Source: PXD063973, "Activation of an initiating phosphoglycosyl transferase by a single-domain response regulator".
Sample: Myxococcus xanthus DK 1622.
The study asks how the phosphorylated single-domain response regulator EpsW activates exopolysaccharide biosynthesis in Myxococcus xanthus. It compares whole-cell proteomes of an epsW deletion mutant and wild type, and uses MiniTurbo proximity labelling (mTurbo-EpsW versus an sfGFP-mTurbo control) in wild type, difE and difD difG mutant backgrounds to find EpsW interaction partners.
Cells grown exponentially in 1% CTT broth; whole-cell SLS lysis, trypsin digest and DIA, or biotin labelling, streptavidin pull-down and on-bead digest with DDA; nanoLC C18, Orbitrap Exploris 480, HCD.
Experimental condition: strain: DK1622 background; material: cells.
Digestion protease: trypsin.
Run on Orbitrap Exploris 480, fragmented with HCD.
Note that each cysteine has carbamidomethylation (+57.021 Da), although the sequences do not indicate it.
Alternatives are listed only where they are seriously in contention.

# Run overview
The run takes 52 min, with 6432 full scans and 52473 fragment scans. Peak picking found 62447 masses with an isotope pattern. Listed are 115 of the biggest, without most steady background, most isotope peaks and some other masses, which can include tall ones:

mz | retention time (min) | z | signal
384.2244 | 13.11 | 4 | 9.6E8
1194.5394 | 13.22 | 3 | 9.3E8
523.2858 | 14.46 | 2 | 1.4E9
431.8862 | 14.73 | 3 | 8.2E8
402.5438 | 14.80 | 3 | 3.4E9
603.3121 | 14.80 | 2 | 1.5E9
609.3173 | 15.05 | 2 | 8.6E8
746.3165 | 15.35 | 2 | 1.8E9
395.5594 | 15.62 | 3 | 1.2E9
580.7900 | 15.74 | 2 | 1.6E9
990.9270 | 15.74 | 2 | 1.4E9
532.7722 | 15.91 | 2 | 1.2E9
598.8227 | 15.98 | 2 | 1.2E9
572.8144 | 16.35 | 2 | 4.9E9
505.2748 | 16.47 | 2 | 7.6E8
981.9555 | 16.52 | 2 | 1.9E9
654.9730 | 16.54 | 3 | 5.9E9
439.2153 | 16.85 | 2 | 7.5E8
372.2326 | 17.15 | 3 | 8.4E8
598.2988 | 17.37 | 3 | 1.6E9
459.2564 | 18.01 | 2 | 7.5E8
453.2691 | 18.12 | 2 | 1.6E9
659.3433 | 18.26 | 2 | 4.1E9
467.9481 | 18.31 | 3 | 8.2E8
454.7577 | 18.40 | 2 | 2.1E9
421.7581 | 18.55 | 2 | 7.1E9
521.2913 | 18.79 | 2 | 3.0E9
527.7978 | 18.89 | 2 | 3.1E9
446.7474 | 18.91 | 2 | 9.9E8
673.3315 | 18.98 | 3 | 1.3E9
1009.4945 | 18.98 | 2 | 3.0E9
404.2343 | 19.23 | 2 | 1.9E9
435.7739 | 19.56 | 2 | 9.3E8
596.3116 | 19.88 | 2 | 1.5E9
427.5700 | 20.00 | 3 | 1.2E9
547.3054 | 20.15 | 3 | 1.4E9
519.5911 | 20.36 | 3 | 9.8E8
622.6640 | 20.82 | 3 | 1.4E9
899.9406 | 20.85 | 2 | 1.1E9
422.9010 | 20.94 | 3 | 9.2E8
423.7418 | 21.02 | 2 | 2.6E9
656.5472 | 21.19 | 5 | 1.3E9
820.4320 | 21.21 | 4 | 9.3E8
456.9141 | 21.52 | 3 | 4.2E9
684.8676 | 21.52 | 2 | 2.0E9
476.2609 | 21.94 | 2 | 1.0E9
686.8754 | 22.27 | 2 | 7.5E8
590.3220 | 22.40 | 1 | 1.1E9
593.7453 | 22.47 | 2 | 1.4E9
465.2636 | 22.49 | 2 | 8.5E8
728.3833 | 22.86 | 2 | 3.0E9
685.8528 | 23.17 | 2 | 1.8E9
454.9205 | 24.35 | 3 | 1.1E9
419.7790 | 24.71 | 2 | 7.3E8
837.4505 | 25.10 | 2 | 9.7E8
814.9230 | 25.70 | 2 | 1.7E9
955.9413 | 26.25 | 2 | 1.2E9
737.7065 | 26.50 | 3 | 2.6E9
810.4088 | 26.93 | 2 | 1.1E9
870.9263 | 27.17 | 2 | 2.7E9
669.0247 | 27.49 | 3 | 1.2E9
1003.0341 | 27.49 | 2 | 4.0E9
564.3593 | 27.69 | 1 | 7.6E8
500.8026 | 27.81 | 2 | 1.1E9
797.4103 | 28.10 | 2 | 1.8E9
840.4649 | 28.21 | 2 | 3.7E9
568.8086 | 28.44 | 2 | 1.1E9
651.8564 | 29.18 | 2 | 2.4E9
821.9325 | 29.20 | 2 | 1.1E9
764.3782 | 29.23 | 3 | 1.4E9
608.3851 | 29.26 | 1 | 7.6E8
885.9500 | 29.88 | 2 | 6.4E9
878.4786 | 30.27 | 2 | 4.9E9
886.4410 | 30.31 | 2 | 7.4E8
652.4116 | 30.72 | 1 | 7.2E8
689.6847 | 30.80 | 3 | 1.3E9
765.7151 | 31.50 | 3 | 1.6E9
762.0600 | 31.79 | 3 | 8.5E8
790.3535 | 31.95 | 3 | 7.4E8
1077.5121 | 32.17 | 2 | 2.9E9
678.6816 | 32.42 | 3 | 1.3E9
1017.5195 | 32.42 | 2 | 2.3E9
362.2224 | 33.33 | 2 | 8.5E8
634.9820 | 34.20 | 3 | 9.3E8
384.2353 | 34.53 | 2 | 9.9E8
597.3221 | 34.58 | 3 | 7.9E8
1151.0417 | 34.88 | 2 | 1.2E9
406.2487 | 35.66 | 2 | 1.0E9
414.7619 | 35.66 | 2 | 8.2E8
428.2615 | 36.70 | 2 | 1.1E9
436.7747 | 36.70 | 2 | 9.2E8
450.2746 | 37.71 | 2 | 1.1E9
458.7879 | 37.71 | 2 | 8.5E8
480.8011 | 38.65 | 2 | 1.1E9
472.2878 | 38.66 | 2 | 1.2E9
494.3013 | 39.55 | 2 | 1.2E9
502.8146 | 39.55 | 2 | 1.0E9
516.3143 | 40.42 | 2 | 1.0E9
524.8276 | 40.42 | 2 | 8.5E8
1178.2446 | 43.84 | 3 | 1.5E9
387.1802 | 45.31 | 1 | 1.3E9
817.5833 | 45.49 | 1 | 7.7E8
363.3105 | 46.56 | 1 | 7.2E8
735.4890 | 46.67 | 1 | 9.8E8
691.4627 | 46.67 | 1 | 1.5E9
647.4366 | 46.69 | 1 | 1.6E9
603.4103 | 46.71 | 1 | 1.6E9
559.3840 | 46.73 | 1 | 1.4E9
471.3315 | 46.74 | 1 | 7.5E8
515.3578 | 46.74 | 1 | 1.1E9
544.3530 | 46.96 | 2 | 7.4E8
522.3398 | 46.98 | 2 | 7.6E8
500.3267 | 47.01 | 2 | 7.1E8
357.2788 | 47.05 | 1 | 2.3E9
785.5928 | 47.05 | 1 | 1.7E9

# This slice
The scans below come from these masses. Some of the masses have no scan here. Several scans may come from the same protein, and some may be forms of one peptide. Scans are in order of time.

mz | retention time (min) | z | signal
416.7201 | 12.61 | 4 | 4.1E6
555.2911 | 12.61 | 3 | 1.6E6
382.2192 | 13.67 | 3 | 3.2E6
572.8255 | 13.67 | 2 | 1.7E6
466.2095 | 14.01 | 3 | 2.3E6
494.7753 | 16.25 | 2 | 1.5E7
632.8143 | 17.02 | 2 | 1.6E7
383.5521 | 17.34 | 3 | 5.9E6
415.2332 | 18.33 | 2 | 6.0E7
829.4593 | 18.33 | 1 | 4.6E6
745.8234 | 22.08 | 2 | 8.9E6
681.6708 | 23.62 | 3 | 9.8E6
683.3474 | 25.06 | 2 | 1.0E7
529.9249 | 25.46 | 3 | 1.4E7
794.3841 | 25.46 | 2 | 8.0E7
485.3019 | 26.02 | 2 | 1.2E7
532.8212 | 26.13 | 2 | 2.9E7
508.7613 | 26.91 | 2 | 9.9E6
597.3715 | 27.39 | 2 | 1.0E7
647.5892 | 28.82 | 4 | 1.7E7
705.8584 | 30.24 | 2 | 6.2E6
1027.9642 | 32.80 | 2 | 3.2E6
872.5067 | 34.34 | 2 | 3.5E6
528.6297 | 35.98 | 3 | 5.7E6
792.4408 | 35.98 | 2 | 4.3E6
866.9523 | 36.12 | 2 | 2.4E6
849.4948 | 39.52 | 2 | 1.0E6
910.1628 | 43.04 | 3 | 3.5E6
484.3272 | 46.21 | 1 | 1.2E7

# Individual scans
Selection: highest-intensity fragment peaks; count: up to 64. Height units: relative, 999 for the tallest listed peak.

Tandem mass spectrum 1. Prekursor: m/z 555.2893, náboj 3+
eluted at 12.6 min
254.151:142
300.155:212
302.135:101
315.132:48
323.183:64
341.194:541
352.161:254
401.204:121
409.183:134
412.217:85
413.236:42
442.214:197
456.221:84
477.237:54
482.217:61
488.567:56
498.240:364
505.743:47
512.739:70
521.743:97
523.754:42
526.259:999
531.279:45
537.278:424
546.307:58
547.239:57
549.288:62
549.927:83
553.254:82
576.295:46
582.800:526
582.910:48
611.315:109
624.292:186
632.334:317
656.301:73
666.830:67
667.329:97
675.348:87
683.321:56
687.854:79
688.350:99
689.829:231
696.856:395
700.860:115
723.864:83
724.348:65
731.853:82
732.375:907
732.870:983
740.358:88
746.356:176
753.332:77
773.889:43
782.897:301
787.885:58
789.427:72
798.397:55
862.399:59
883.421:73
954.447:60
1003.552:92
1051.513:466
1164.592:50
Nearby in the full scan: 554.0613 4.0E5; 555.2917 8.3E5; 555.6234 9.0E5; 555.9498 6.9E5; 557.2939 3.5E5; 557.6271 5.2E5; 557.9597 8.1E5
Peptide: VTAEVLPAHGEKCPR (0.99)
Protein: Isoleucine--tRNA ligase (ileS, Q1DFE1)
Ion assignments: 254.15 (b3-18); 300.16 (internal AEV); 302.14 (internal TAE); 401.20 (b4); 413.24 (internal AEVL); 442.21 (y7^2+); 526.26 (y9^2+); 549.29 (precursor-18^3+); 582.80 (y10^2+); 632.33 (y11^2+); 687.85 (b13-18^2+); 688.35 (b13-18^2+ M+1); 696.86 (b13^2+); 723.86 (y13-17^2+); 732.38 (y13^2+); 732.87 (y13^2+ M+1); 746.36 (y6); 773.89 (y14-18^2+); 782.90 (y14^2+); 883.42 (y7); 954.45 (y8); 1051.51 (y9); 1164.59 (y10)

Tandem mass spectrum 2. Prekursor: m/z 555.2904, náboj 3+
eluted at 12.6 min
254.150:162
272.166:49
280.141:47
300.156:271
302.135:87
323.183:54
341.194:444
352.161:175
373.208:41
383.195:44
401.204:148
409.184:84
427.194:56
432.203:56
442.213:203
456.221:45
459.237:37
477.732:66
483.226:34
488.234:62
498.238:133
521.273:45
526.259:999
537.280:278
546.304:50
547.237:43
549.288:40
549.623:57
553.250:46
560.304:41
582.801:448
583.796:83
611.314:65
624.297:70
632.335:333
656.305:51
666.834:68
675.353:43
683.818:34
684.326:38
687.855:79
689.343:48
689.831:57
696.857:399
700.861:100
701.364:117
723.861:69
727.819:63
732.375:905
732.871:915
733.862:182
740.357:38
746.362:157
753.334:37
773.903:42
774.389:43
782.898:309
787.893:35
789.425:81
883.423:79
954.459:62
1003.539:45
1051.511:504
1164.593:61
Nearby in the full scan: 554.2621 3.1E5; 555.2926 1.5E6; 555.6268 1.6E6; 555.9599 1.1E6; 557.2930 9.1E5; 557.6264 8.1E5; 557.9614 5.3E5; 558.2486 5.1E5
Same precursor as scan 1 and at about the same time. Recurring here: that scan's y8, y9, y9^2+, y10, y10^2+, y11^2+, y13^2+ and y14^2+.
Peptide: VTAEVLPAHGEKCPR (0.99)
Protein: Isoleucine--tRNA ligase (ileS, Q1DFE1)
Ion assignments: 254.15 (b3-18); 300.16 (internal AEV); 302.14 (internal TAE); 373.21 (a4); 383.20 (b4-18); 401.20 (b4); 432.20 (y3); 442.21 (y7^2+); 477.73 (y8^2+); 526.26 (y9^2+); 549.29 (precursor-18^3+); 549.62 (precursor-18^3+ M+1); 582.80 (y10^2+); 632.34 (y11^2+); 689.34 (y5); 696.86 (b13^2+); 723.86 (y13-17^2+); 732.38 (y13^2+); 732.87 (y13^2+ M+1); 746.36 (y6); 774.39 (y14-17^2+); 782.90 (y14^2+); 883.42 (y7); 954.46 (y8); 1051.51 (y9); 1164.59 (y10)

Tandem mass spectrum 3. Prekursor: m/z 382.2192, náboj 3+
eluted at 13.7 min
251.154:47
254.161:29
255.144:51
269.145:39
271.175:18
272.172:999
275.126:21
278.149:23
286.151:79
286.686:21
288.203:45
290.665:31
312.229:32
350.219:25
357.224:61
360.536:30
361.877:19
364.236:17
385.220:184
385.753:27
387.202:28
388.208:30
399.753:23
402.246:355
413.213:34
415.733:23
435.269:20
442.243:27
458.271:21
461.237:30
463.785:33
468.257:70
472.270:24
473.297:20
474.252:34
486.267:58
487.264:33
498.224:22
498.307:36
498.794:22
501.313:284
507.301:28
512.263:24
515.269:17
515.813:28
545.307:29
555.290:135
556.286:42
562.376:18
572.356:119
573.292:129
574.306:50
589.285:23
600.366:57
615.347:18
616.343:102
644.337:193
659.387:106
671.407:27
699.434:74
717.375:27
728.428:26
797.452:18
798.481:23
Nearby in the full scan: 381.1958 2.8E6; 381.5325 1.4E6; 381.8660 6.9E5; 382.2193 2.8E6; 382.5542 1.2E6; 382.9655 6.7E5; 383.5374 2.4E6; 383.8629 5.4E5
Peptide: REVTSAVNLR (0.99)
Protein: Ribosome-binding factor A (rbfA, Q1DAM4)
Ion assignments: 271.18 (y2-17); 278.15 (b5-18^2+); 286.15 (b2); 288.20 (y2); 357.22 (a3); 385.22 (b3); 402.25 (y3); 458.27 (a4); 468.26 (b4-18); 486.27 (b4); 501.31 (y4); 555.29 (b5-18); 572.36 (y5); 616.34 (a6); 644.34 (b6); 659.39 (y6)
Apparently also in the isolation window: VVLLHHVAGSQDPR (4+, m/z 382.72): 272.17 (y2); 312.23 (b3); 387.20 (y3); 562.38 (b5); 699.43 (b6)

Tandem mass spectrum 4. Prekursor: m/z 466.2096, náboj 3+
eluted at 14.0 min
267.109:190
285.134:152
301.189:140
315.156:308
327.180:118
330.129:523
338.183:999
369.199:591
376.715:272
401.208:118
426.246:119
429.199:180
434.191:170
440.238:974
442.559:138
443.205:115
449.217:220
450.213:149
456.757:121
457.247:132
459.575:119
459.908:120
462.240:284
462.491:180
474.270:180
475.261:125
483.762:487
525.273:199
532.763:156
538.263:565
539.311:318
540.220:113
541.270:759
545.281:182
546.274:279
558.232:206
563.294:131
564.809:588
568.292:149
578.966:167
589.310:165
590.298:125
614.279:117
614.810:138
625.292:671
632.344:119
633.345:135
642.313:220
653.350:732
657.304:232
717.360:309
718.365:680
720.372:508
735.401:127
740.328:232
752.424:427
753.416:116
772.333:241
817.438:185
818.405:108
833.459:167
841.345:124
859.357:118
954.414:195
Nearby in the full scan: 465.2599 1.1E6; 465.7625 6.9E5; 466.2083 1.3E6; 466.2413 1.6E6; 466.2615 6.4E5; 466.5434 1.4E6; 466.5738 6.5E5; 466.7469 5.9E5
Peptide: GTFHDVDSAEYR (0.99)
Protein: LnmK N-terminal domain-containing protein (MXAN_3947, Q1D5E6)
Ion assignments: 330.13 (internal DVD); 338.18 (y2); 443.21 (b4); 449.22 (y3-18); 538.26 (y4); 540.22 (b5-18); 558.23 (b5); 625.29 (y5); 657.30 (b6); 740.33 (y6); 772.33 (b7); 841.35 (b8-18); 859.36 (b8); 954.41 (y8)

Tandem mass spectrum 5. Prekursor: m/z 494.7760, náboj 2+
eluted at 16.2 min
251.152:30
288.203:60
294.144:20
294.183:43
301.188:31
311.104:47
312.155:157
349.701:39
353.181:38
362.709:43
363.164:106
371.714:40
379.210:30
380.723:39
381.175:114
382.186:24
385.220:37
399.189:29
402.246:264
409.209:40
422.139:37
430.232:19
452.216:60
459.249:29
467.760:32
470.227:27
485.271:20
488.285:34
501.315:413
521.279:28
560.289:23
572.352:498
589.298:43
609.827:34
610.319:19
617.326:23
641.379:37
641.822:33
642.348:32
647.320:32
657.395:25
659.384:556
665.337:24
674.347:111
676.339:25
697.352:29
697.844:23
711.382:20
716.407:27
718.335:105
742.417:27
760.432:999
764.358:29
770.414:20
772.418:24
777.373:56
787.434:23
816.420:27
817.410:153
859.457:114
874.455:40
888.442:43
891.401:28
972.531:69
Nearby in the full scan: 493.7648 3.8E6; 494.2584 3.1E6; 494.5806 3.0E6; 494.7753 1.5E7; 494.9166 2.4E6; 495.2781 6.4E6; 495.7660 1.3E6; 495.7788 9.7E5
Compared with scan 3, this peptide measures about 156.10 Da lighter. Shared peaks include that scan's y2, y3, y4, y5 and y6.
Peptide: EVTSAVNLR (0.99)
Protein: Ribosome-binding factor A (rbfA, Q1DAM4)
Ion assignments: 288.20 (y2); 312.16 (b3-18); 371.71 (y7-18^2+); 380.72 (y7^2+); 385.22 (y3-17); 399.19 (b4-18); 402.25 (y3); 470.23 (b5-18); 501.32 (y4); 572.35 (y5); 641.38 (y6-18); 659.38 (y6); 742.42 (y7-18); 760.43 (y7)
Apparently also in the isolation window: AQYM(ox)ISDDKIGPK (3+, m/z 494.58): 301.19 (y3); 363.16 (b3); 657.40 (y6); 772.42 (y7); 859.46 (y8); 972.53 (y9)

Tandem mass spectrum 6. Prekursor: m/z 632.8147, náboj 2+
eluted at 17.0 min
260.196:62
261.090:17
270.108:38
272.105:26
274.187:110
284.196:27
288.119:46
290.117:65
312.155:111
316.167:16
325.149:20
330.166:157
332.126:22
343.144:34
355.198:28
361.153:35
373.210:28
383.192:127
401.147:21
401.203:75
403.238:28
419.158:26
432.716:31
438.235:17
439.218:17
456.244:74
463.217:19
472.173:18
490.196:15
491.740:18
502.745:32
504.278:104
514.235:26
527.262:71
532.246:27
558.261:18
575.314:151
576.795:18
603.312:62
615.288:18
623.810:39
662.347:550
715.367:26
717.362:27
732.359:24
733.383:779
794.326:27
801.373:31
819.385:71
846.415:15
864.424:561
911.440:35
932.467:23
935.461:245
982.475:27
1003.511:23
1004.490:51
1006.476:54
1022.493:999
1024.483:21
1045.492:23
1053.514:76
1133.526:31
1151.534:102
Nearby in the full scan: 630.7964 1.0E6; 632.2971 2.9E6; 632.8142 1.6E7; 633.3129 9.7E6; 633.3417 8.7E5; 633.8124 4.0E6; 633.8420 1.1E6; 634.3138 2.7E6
Peptide: LESAMASATEVR (0.99)
Protein: Gamma-glutamylcyclotransferase (MXAN_5694, Q1D0J1)
Ion assignments: 270.11 (internal ESA-18); 272.11 (internal SAM-18); 274.19 (y2); 288.12 (internal ESA); 290.12 (internal SAM); 312.16 (b3-18); 330.17 (b3); 361.15 (internal SAMA); 373.21 (a4); 383.19 (b4-18); 401.20 (b4); 419.16 (internal ESAM); 432.72 (y8^2+); 502.75 (y10-18^2+); 504.28 (y4); 514.24 (b5-18); 532.25 (b5); 575.31 (y5); 623.81 (precursor-18^2+); 662.35 (y6); 715.37 (y7-18); 733.38 (y7); 846.42 (y8-18); 864.42 (y8); 935.46 (y9); 1004.49 (y10-18); 1022.49 (y10); 1133.53 (y11-18); 1151.53 (y11)
Apparently also in the isolation window: LVAAGHNPMDIK (2+, m/z 633.34): 260.20 (y2); 284.20 (b3); 717.36 (y6); 911.44 (y8); 982.48 (y9); 1006.48 (b10); 1053.51 (y10)

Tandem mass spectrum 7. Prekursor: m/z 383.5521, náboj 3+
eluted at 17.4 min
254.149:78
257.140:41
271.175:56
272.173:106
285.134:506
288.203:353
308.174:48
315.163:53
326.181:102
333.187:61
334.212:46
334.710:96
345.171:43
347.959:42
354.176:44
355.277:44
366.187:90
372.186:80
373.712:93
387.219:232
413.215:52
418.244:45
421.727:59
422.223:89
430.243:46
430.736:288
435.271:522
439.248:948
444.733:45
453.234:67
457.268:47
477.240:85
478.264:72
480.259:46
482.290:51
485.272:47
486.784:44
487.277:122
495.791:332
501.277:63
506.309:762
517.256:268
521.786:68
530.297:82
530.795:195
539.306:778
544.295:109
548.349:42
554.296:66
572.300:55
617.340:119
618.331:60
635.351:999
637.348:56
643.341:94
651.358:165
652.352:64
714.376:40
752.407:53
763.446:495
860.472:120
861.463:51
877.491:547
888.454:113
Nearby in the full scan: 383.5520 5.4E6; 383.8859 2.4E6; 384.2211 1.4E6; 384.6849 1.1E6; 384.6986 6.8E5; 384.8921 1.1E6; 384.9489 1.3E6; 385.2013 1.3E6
Peptide: ASINKEAFLR (0.99)
Protein: MotA/TolQ/ExbB proton channel family protein (MXAN_6862, Q1CX94)
Ion assignments: 254.15 (b3-18); 271.18 (y2-17); 288.20 (y2); 354.18 (internal NKE-18); 372.19 (internal NKE); 373.71 (y6-17^2+); 418.24 (y3-17); 422.22 (b8-18^2+); 430.24 (y7-18^2+); 430.74 (y7-17^2+); 435.27 (y3); 439.25 (y7^2+); 485.27 (internal INKE); 486.78 (y8-18^2+); 487.28 (y8-17^2+); 495.79 (y8^2+); 506.31 (y4); 530.30 (y9-18^2+); 530.80 (y9-17^2+); 539.31 (y9^2+); 617.34 (y5-18); 635.35 (y5); 643.34 (b6); 714.38 (b7); 763.45 (y6); 877.49 (y7)

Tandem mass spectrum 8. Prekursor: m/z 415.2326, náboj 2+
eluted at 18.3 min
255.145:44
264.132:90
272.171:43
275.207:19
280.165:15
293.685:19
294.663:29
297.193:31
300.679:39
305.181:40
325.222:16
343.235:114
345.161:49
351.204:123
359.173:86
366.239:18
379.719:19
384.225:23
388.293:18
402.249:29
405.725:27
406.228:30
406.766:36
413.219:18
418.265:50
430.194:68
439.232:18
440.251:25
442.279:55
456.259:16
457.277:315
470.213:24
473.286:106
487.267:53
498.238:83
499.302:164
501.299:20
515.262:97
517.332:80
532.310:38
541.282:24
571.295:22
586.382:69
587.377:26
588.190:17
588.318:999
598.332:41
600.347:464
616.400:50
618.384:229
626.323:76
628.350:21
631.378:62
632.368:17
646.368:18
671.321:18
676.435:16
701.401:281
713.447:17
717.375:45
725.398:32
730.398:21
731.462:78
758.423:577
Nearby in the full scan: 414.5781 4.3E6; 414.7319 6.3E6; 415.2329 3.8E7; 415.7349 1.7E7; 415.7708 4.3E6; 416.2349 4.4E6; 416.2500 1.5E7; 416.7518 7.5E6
Peptide: AGLMNVPK (0.95)
Protein: MotA/TolQ/ExbB proton channel family protein (MXAN_6862, Q1CX94)
Ion assignments: 294.66 (y5^2+); 325.22 (y3-18); 343.24 (y3); 345.16 (internal MNV); 351.20 (y6^2+); 359.17 (internal LMN); 379.72 (y7^2+); 406.23 (precursor-18^2+); 440.25 (y4-17); 457.28 (y4); 571.30 (y5-17); 588.32 (y5); 701.40 (y6); 758.42 (y7)
Apparently also in the isolation window: GRDTPVVVLSAK (3+, m/z 414.58): 305.18 (y3); 418.27 (y4); 517.33 (y5); 616.40 (y6); 626.32 (b6); 725.40 (b7)

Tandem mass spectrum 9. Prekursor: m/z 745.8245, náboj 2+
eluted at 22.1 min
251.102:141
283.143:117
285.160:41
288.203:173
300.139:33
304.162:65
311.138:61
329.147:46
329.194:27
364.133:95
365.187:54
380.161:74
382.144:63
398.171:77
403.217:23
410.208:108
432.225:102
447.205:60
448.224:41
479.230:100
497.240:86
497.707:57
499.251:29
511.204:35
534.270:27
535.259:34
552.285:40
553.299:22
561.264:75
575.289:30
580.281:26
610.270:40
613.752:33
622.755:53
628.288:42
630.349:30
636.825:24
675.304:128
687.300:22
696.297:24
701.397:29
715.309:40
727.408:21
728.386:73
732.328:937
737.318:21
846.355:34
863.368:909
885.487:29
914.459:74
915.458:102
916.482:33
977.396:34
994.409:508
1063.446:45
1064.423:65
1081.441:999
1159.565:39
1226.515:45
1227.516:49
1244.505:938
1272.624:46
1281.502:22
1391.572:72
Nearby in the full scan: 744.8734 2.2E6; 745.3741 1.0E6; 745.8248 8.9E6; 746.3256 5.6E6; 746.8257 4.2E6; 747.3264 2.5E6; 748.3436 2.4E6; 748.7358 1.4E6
Peptide: VFYSMMGNEQER (0.99)
Protein: Ribosome-binding factor A (rbfA, Q1DAM4)
Ion assignments: 251.10 (internal YS); 283.14 (internal FY-28); 304.16 (y2); 311.14 (internal FY); 364.13 (internal YSM-18); 380.16 (internal FYS-18); 382.14 (internal YSM); 398.17 (internal FYS); 410.21 (b3); 432.23 (y3); 479.23 (b4-18); 497.24 (b4); 497.71 (y8^2+); 561.26 (y4); 610.27 (b5-18); 613.75 (y10-18^2+); 622.76 (y10^2+); 675.30 (y5); 696.30 (y11^2+); 732.33 (y6); 737.32 (precursor-17^2+); 863.37 (y7); 994.41 (y8); 1064.42 (y9-17); 1081.44 (y9); 1244.51 (y10); 1391.57 (y11)

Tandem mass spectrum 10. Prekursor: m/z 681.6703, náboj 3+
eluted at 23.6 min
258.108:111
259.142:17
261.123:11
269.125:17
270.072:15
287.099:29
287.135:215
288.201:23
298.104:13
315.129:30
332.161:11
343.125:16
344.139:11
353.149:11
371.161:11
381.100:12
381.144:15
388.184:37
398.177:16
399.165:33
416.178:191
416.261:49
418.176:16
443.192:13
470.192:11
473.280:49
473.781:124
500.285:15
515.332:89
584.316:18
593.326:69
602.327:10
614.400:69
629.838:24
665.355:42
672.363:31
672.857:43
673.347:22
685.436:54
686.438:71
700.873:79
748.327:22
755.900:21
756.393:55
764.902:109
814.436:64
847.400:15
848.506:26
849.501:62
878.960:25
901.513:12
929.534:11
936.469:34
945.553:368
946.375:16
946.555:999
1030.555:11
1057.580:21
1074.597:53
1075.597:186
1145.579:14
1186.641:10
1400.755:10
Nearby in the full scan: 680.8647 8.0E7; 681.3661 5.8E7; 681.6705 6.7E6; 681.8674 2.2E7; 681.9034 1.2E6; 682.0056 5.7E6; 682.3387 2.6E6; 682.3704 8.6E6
Peptide: GNDEVQAALDEASLRETPK (0.90)
Protein: MotA/TolQ/ExbB proton channel family protein (MXAN_6862, Q1CX94)
Ion assignments: 270.07 (b3-17); 287.10 (b3); 629.84 (y11^2+); 665.36 (y12^2+); 700.87 (y13^2+); 755.90 (y14-18^2+); 756.39 (y14-17^2+); 764.90 (y14^2+); 814.44 (y15^2+); 878.96 (y16^2+); 901.51 (y8); 936.47 (y17^2+); 1030.56 (y9); 1145.58 (y10); 1400.76 (y13)
Apparently also in the isolation window: TGQEPYAVVQLR (2+, m/z 680.87): 287.14 (b3); 288.20 (y2); 416.18 (b4); 416.26 (y3); 515.33 (y4); 614.40 (y5); 685.44 (y6); 945.55 (y8); 1074.60 (y9)

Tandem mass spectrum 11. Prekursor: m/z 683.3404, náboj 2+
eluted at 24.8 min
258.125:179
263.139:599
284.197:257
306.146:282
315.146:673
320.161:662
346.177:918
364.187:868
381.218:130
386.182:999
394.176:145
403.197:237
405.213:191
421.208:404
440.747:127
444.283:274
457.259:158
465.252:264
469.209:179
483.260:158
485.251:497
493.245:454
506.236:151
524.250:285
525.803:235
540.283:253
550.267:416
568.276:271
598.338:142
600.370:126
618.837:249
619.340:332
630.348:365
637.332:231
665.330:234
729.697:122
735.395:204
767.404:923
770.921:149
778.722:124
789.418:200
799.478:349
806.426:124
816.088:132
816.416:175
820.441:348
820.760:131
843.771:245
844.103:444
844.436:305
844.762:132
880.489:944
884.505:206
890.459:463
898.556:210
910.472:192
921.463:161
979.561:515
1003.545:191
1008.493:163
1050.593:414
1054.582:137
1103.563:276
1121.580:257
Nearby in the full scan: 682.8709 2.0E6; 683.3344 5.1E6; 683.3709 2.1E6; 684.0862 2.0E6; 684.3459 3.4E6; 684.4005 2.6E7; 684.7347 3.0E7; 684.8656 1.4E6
Peptide: not identified

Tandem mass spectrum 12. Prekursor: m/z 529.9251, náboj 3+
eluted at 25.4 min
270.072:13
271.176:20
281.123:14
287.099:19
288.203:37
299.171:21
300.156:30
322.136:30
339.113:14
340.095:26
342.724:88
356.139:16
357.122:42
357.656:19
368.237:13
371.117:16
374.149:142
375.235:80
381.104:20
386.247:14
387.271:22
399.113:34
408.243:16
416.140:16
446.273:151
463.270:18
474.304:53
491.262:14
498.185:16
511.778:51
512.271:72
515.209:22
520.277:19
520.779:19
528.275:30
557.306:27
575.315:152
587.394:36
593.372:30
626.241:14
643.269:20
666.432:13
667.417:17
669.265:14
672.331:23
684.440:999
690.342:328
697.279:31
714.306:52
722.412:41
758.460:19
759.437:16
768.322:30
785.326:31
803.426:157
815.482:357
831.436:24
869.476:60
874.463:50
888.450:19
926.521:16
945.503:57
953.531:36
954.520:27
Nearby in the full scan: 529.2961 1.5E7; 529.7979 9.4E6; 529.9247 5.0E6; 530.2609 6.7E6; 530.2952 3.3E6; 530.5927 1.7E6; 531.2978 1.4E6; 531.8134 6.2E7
Compared with scan 10, this peptide measures about 455.24 Da lighter. Recurring here: that scan's b3. Moved by the same mass: that scan's y8 to 446.27 (y4 here), y9 to 575.32 (y5 here), y10 to 690.34 (y6 here), y13 to 945.50 (y9 here).
Peptide: GNDEVQAALDEASLR (0.99)
Protein: MotA/TolQ/ExbB proton channel family protein (MXAN_6862, Q1CX94)
Ion assignments: 270.07 (b3-17); 271.18 (y2-17); 287.10 (b3); 288.20 (y2); 299.17 (internal VQA); 300.16 (internal ALD); 375.24 (y3); 399.11 (b4-17); 416.14 (b4); 446.27 (y4); 498.19 (b5-17); 515.21 (b5); 528.28 (y10-18^2+); 557.31 (y5-18); 575.32 (y5); 626.24 (b6-17); 643.27 (b6); 672.33 (y6-18); 690.34 (y6); 697.28 (b7-17); 714.31 (b7); 768.32 (b8-17); 803.43 (y7); 874.46 (y8); 945.50 (y9)
Apparently also in the isolation window: NQMPLSVLR (2+, m/z 529.30): 374.15 (b3); 387.27 (y3); 474.30 (y4); 684.44 (y6); 815.48 (y7)

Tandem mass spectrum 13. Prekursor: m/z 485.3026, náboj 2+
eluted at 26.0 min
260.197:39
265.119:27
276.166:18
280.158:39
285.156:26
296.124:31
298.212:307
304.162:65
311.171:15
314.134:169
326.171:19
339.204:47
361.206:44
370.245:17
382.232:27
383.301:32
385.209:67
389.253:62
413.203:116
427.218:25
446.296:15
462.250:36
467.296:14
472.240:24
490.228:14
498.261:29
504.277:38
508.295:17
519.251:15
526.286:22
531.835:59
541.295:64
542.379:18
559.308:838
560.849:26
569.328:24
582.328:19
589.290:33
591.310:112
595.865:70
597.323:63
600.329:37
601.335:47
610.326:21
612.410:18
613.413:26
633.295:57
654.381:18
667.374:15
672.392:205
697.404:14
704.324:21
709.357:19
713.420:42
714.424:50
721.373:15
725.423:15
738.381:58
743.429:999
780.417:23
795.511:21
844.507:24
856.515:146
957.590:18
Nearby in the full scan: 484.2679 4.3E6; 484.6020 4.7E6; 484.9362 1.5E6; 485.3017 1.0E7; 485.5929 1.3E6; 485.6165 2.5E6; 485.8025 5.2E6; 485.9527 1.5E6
Peptide: LLALPTDVK (0.99)
Protein: Chromosome-partitioning protein ParB (parB, Q1CVJ4)
Ion assignments: 280.16 (y5^2+); 296.12 (internal PTD-18); 298.21 (b3); 314.13 (internal PTD); 361.21 (y3); 413.20 (internal PTDV); 427.22 (internal LPTD); 541.30 (y5-18); 559.31 (y5); 654.38 (y6-18); 672.39 (y6); 725.42 (y7-18); 743.43 (y7); 856.52 (y8)
Apparently also in the isolation window: KLQTEIFSDLTR (3+, m/z 484.27): 276.17 (y2); 370.25 (b3); 389.25 (y3); 504.28 (y4); 591.31 (y5); 713.42 (b6); 738.38 (y6)

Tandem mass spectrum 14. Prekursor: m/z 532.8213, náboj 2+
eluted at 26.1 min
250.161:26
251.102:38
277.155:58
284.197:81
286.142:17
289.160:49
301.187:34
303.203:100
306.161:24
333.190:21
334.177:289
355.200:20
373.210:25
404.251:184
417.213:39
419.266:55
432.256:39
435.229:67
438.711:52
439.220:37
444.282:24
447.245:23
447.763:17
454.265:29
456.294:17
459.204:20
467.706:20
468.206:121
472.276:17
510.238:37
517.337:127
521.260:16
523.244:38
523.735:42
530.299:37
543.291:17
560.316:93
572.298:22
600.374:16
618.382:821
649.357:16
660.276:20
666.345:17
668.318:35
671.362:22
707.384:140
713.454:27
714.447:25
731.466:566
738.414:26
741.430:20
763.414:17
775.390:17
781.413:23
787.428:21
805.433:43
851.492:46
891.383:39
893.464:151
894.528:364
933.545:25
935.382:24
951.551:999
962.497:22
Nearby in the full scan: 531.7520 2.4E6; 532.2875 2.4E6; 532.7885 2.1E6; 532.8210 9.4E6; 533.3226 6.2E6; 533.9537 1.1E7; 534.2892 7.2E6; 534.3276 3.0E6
Peptide: IGYITITGVK (0.99)
Protein: Ribosome-binding factor A (rbfA, Q1DAM4)
Ion assignments: 277.16 (internal YI); 303.20 (y3); 334.18 (b3); 373.21 (internal TITG); 404.25 (y4); 517.34 (y5); 530.30 (b5-18); 600.37 (y6-18); 618.38 (y6); 713.45 (y7-18); 714.45 (y7-17); 731.47 (y7); 894.53 (y8); 933.55 (y9-18); 951.55 (y9)

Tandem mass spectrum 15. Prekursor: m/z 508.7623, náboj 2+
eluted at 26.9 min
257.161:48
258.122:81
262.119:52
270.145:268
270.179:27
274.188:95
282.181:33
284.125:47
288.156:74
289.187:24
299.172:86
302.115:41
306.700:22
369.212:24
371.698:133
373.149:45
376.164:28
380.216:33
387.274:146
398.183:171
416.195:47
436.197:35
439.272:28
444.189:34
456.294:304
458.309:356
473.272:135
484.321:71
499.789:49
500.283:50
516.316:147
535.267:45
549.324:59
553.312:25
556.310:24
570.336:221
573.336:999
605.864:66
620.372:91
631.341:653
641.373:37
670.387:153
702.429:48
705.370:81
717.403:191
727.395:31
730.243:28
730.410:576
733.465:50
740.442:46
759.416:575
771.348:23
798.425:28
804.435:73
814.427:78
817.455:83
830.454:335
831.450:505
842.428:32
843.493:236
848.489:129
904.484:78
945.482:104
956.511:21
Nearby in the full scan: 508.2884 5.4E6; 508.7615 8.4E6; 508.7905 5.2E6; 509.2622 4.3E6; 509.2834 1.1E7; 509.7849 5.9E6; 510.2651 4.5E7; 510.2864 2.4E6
Peptide: ADAWDALVR (0.99)
Protein: Gamma-glutamylcyclotransferase (MXAN_5694, Q1D0J1)
Ion assignments: 257.16 (y2-17); 274.19 (y2); 371.70 (y6-17^2+); 373.15 (internal DAW); 380.22 (y6^2+); 387.27 (y3); 416.20 (a4); 444.19 (b4); 458.31 (y4); 556.31 (y5-17); 573.34 (y5); 759.42 (y6); 830.45 (y7); 945.48 (y8)

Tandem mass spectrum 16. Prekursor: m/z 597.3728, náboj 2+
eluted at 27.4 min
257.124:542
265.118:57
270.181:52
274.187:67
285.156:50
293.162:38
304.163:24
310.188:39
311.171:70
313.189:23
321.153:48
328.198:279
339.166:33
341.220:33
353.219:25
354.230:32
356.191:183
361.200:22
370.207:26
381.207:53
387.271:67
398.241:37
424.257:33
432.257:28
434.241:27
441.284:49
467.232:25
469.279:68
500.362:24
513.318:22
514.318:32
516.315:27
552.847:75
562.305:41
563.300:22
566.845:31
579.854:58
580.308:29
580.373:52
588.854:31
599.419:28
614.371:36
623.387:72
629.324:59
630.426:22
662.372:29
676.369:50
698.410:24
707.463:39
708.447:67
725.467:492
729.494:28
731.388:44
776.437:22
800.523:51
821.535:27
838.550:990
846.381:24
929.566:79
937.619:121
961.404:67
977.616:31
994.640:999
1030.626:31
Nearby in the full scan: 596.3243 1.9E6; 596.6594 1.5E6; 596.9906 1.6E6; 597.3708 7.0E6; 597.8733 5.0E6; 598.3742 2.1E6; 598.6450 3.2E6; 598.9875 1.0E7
Peptide: AQGVLQPILVR (0.99)
Protein: Chromosome-partitioning protein ParB (parB, Q1CVJ4)
Ion assignments: 257.12 (b3); 270.18 (internal GVL); 274.19 (y2); 285.16 (internal QGV); 328.20 (a4); 339.17 (b4-17); 341.22 (internal VLQ); 356.19 (b4); 387.27 (y3); 398.24 (internal QGVL); 441.28 (a5); 469.28 (b5); 580.31 (b6-17); 588.85 (precursor-17^2+); 708.45 (y6-17); 725.47 (y6); 838.55 (y7); 937.62 (y8); 977.62 (y9-17); 994.64 (y9)

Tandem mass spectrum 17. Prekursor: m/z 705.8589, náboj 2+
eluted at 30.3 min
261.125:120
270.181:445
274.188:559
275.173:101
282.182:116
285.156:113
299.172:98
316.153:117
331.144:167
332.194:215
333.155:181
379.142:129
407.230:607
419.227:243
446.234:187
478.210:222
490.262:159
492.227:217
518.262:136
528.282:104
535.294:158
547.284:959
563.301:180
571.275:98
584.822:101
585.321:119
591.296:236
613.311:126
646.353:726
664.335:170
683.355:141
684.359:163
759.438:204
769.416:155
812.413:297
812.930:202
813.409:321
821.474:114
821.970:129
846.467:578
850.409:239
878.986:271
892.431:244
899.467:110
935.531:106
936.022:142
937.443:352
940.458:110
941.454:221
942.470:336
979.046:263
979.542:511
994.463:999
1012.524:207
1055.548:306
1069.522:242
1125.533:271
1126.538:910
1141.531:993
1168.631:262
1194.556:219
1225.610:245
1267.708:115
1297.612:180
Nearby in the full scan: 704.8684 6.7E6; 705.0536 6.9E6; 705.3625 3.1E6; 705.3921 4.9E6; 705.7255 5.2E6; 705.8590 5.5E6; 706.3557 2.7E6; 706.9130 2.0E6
Peptide: LGVFGSWEQPYK (0.99)
Protein: Isoleucine--tRNA ligase (ileS, Q1DFE1)
Ion assignments: 270.18 (b3); 407.23 (y3); 478.21 (internal FGSW); 518.26 (y4-17); 535.29 (y4); 571.28 (y9^2+); 664.34 (y5); 850.41 (y6); 937.44 (y7); 994.46 (y8); 1141.53 (y9); 1297.61 (y11)
Apparently also in the isolation window: GVSLDIQRGELVSLVGASGAGK (3+, m/z 705.06): 275.17 (y3); 332.19 (y4); 419.23 (y5); 490.26 (y6); 547.28 (y7); 585.32 (b6); 646.35 (y8); 759.44 (y9); 846.47 (y10); 1055.55 (b10); 1168.63 (b11); 1267.71 (b12)

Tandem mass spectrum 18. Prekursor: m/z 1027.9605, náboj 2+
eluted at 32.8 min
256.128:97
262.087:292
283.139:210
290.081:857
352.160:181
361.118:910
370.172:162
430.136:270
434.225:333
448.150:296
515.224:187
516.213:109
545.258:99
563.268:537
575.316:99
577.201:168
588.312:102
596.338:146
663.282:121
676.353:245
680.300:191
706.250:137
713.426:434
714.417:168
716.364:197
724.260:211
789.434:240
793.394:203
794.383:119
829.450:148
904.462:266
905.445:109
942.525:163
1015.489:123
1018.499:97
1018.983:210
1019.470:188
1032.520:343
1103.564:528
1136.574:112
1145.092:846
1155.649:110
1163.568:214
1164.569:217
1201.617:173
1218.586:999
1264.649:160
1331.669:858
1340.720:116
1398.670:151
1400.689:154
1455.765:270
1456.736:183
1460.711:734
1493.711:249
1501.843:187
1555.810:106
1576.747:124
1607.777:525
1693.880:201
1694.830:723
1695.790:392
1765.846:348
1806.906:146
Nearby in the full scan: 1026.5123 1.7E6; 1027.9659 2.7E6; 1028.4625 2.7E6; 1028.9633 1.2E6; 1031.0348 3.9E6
Peptide: CEASFELDAQDLIEGTEK (0.99)
Protein: Uncharacterized protein (MXAN_3517, Q1D6L2)
Ion assignments: 262.09 (a2); 290.08 (b2); 361.12 (b3); 430.14 (b4-18); 434.23 (y4); 448.15 (b4); 545.26 (y5-18); 563.27 (y5); 676.35 (y6); 706.25 (b6-18); 724.26 (b6); 789.43 (y7); 904.46 (y8); 1015.49 (y9-17); 1032.52 (y9); 1103.56 (y10); 1218.59 (y11); 1331.67 (y12); 1460.71 (y13); 1607.78 (y14); 1765.85 (y16)
Apparently also in the isolation window: NPASYFLPQGSIITVNDGDEIHPGEVIAK (3+, m/z 1027.85): 283.14 (b3); 370.17 (b4); 680.30 (b6); 1018.50 (b9); 1264.65 (y12)

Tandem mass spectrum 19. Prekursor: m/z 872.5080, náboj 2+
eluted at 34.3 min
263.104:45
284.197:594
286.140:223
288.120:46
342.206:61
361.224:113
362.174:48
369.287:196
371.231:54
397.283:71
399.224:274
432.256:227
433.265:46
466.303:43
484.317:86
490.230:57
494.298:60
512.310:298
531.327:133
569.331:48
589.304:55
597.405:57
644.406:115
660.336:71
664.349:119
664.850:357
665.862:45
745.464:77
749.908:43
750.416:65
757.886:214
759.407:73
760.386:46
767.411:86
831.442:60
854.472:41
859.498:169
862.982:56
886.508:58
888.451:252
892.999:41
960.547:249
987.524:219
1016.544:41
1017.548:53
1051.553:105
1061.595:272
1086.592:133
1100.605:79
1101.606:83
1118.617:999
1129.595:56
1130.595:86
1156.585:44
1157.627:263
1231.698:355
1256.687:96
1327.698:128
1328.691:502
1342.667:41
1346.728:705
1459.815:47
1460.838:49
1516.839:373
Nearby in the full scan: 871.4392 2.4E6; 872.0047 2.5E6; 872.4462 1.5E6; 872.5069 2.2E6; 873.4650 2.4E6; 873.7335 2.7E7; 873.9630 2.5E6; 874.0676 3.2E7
Peptide: IIGIDLGTTNTLVASVR as its M+1 isotope (0.99)
Protein: DnaK family protein (MXAN_3474, Q1D6Q3)
Ion assignments: 284.20 (b3); 286.14 (internal GID); 342.21 (internal IDL); 361.22 (y3); 369.29 (a4); 371.23 (internal LVAS); 397.28 (b4); 399.22 (internal IGID); 432.26 (y4); 484.32 (a5); 494.30 (b5-18); 512.31 (b5); 531.33 (y5); 644.41 (y6); 745.46 (y7); 749.91 (y15-18^2+); 750.42 (y15-17^2+); 859.50 (y8); 960.55 (y9); 1061.60 (y10); 1100.61 (y11-18); 1101.61 (y11-17); 1118.62 (y11); 1231.70 (y12); 1346.73 (y13); 1459.82 (y14); 1516.84 (y15)

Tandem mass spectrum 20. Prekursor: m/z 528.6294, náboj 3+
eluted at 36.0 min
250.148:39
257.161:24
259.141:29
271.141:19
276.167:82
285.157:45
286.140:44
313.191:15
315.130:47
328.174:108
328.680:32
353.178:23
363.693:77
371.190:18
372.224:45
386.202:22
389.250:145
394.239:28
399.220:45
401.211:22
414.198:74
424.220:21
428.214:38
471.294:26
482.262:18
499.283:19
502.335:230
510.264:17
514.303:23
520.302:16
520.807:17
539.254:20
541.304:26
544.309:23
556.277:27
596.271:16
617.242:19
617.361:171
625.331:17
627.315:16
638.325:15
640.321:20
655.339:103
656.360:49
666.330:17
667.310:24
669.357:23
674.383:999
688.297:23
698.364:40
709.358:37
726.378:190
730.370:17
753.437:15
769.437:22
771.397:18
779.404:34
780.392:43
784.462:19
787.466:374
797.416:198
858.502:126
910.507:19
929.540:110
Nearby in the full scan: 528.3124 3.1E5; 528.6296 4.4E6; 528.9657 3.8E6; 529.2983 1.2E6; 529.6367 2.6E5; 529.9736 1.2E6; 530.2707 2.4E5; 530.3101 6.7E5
Peptide: VGQEIQAAIGDLLTR (0.99)
Protein: Ribosome-binding factor A (rbfA, Q1DAM4)
Ion assignments: 257.16 (a3); 259.14 (y2-17); 271.14 (internal QAA); 276.17 (y2); 285.16 (b3); 286.14 (internal IGD); 315.13 (internal GQE); 371.19 (internal QEI); 372.22 (y3-17); 386.20 (a4); 389.25 (y3); 394.24 (y7^2+); 399.22 (internal IGDL); 414.20 (b4); 428.21 (internal GQEI); 502.34 (y4); 520.30 (y10-18^2+); 520.81 (y10-18^2+ M+1); 617.36 (y5); 655.34 (b6); 674.38 (y6); 709.36 (b7-17); 726.38 (b7); 779.40 (b8-18); 780.39 (b8-17); 787.47 (y7); 797.42 (b8); 858.50 (y8); 910.51 (b9); 929.54 (y9)

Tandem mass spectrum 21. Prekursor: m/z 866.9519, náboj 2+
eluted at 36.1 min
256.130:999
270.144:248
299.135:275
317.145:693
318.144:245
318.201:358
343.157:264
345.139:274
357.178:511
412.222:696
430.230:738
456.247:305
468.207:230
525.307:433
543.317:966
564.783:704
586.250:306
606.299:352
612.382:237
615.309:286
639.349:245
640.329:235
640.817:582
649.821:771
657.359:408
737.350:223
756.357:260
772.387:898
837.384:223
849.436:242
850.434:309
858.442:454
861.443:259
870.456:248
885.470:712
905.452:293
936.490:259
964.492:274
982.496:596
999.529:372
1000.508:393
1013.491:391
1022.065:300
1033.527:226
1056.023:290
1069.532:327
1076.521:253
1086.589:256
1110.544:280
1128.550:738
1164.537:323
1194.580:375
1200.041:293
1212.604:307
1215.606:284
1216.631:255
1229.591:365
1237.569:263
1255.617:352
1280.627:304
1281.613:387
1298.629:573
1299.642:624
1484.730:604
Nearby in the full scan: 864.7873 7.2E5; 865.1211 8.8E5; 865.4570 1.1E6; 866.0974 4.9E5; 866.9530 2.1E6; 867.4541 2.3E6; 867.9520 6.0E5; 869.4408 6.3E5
Peptide: TQSLINDINETSVSVL (0.99)
Protein: MotA/TolQ/ExbB proton channel family protein (MXAN_6862, Q1CX94)
Ion assignments: 299.14 (b3-18); 317.15 (b3); 318.20 (y3); 345.14 (internal NET); 357.18 (internal INE); 412.22 (b4-18); 430.23 (b4); 456.25 (internal LIND); 525.31 (b5-18); 543.32 (b5); 639.35 (b6-18); 640.33 (b6-17); 657.36 (b6); 772.39 (b7); 858.44 (precursor-17^2+); 885.47 (b8); 982.50 (b9-17); 999.53 (b9); 1110.54 (b10-18); 1128.55 (b10); 1229.59 (b11); 1298.63 (b12-18); 1299.64 (b12-18 M+1); 1484.73 (b14-18)

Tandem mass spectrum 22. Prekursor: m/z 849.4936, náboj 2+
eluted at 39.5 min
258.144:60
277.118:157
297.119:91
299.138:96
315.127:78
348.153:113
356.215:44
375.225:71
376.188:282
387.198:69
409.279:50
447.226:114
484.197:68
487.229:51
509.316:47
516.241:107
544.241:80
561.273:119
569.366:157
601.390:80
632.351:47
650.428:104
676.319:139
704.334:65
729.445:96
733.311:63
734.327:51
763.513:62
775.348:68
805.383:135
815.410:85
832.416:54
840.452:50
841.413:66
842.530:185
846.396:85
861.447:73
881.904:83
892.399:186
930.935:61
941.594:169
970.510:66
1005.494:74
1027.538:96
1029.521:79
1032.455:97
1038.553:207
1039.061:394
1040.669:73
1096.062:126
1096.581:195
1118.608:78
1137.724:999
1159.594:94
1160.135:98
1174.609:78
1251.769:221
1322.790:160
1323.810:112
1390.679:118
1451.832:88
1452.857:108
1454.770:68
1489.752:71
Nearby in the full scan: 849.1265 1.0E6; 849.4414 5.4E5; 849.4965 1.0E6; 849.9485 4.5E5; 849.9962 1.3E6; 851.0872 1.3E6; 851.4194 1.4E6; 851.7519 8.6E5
Peptide: VFEANPVVIQLLVEK (0.99)
Protein: Isoleucine--tRNA ligase (ileS, Q1DFE1)
Ion assignments: 258.14 (y2-18); 297.12 (internal EAN-18); 315.13 (internal EAN); 348.15 (internal FEA); 375.23 (y3); 376.19 (b3); 409.28 (internal PVVI); 447.23 (b4); 544.24 (b5-17); 561.27 (b5); 569.37 (y10^2+); 601.39 (y5); 729.45 (y6); 842.53 (y7); 941.59 (y8); 1040.67 (y9); 1137.72 (y10); 1251.77 (y11); 1322.79 (y12); 1451.83 (y13)
Apparently also in the isolation window: LPVSEAELAELIMER (2+, m/z 850.45): 861.45 (y7); 1174.61 (y10); 1390.68 (y12); 1489.75 (y13)

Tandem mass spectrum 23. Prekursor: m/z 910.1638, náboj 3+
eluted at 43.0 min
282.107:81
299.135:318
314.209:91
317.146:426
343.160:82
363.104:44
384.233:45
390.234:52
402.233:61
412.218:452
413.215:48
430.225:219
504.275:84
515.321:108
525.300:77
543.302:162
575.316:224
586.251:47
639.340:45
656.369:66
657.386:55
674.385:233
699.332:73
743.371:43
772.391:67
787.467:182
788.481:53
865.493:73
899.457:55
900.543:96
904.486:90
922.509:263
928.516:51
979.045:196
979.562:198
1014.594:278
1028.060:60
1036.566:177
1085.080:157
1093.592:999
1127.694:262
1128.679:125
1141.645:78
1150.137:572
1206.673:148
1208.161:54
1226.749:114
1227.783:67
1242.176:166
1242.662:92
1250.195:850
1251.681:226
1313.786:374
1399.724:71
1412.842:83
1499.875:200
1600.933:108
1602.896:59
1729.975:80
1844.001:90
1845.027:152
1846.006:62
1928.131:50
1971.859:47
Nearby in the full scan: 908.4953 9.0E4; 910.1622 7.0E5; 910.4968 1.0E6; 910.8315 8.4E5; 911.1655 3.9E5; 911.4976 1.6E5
Against scan 21, this peptide measures about 995.58 Da heavier. Shared peaks include that scan's b3, b4 and b7. Shifted by that mass: that scan's y3 to 1313.79 (y12 here).
Peptide: TQSLINDINETSVSVLNLIVANKDK (0.99)
Protein: MotA/TolQ/ExbB proton channel family protein (MXAN_6862, Q1CX94)
Ion assignments: 299.14 (b3-18); 314.21 (internal SLI); 317.15 (b3); 343.16 (internal IND); 390.23 (y3); 402.23 (a4); 412.22 (b4-18); 430.23 (b4); 504.28 (y4); 525.30 (b5-18); 575.32 (y5); 639.34 (b6-18); 656.37 (y6-18); 657.39 (y12^2+); 674.39 (y6); 772.39 (b7); 787.47 (y7); 865.49 (y16^2+); 900.54 (y8); 904.49 (precursor-17^3+); 922.51 (y17^2+); 979.05 (y18^2+); 1014.59 (y9); 1028.06 (y19-17^2+); 1036.57 (y19^2+); 1085.08 (y20-17^2+); 1093.59 (y20^2+); 1127.69 (y10); 1150.14 (y21^2+); 1206.67 (y22^2+); 1226.75 (y11); 1250.20 (y23^2+); 1313.79 (y12); 1412.84 (y13); 1499.88 (y14); 1600.93 (y15); 1729.98 (y16); 1844.00 (y17)

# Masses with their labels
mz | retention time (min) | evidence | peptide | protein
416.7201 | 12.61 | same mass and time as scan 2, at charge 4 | VTAEVLPAHGEKCPR | ileS
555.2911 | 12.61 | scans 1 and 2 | VTAEVLPAHGEKCPR | ileS
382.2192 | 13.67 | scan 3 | REVTSAVNLR | rbfA
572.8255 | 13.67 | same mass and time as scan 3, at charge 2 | REVTSAVNLR | rbfA
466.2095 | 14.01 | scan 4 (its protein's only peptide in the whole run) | GTFHDVDSAEYR | LnmK N-terminal domain-containing protein (Q1D5E6) (rests on one peptide)
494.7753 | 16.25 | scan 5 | EVTSAVNLR | rbfA
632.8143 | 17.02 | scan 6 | LESAMASATEVR | Gamma-glutamylcyclotransferase (Q1D0J1)
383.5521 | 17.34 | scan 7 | ASINKEAFLR | MotA/TolQ/ExbB proton channel family protein (Q1CX94)
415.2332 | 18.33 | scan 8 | AGLMNVPK | MotA/TolQ/ExbB proton channel family protein (Q1CX94)
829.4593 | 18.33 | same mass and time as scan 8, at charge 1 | AGLMNVPK | MotA/TolQ/ExbB proton channel family protein (Q1CX94)
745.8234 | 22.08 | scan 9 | VFYSMMGNEQER | rbfA
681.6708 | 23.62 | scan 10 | GNDEVQAALDEASLRETPK | MotA/TolQ/ExbB proton channel family protein (Q1CX94)
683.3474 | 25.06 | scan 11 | unlabelled | -
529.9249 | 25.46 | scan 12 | GNDEVQAALDEASLR | MotA/TolQ/ExbB proton channel family protein (Q1CX94)
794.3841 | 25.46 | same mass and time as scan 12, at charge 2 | GNDEVQAALDEASLR | MotA/TolQ/ExbB proton channel family protein (Q1CX94)
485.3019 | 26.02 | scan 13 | LLALPTDVK | parB
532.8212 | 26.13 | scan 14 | IGYITITGVK | rbfA
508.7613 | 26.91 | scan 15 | ADAWDALVR | Gamma-glutamylcyclotransferase (Q1D0J1)
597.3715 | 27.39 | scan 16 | AQGVLQPILVR | parB
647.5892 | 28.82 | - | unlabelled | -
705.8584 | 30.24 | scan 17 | LGVFGSWEQPYK | ileS
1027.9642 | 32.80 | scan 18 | CEASFELDAQDLIEGTEK | Uncharacterized protein (Q1D6L2)
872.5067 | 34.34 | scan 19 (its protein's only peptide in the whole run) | IIGIDLGTTNTLVASVR as its M+1 isotope | DnaK family protein (Q1D6Q3) (rests on one peptide)
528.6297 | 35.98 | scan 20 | VGQEIQAAIGDLLTR | rbfA
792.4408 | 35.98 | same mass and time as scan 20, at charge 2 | VGQEIQAAIGDLLTR | rbfA
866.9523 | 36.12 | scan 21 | TQSLINDINETSVSVL | MotA/TolQ/ExbB proton channel family protein (Q1CX94)
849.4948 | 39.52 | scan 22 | VFEANPVVIQLLVEK | ileS
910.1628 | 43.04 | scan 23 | TQSLINDINETSVSVLNLIVANKDK | MotA/TolQ/ExbB proton channel family protein (Q1CX94)
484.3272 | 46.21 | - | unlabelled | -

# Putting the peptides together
- Scans 1, 2, 17 and 22: 3 peptides of Isoleucine--tRNA ligase (ileS, Q1DFE1). These scans cover residues 154-165, 404-418 and 928-942 of its 966 residues.
- Scans 3, 5, 9, 14 and 20: 5 peptides of Ribosome-binding factor A (rbfA, Q1DAM4). These scans cover residues 10-24, 32-41, 51-62 and 78-87 of its 119 residues.
- Scans 6 and 15: 2 peptides of Gamma-glutamylcyclotransferase (MXAN_5694, Q1D0J1). These scans cover residues 101-121 of its 204 residues.
- Scans 7, 8, 10, 12, 21 and 23: 6 peptides of MotA/TolQ/ExbB proton channel family protein (MXAN_6862, Q1CX94). These scans cover residues 62-71, 103-129 and 207-231 of its 245 residues.
- Scans 13 and 16: 2 peptides of Chromosome-partitioning protein ParB (parB, Q1CVJ4). These scans cover residues 71-81 and 173-181 of its 296 residues.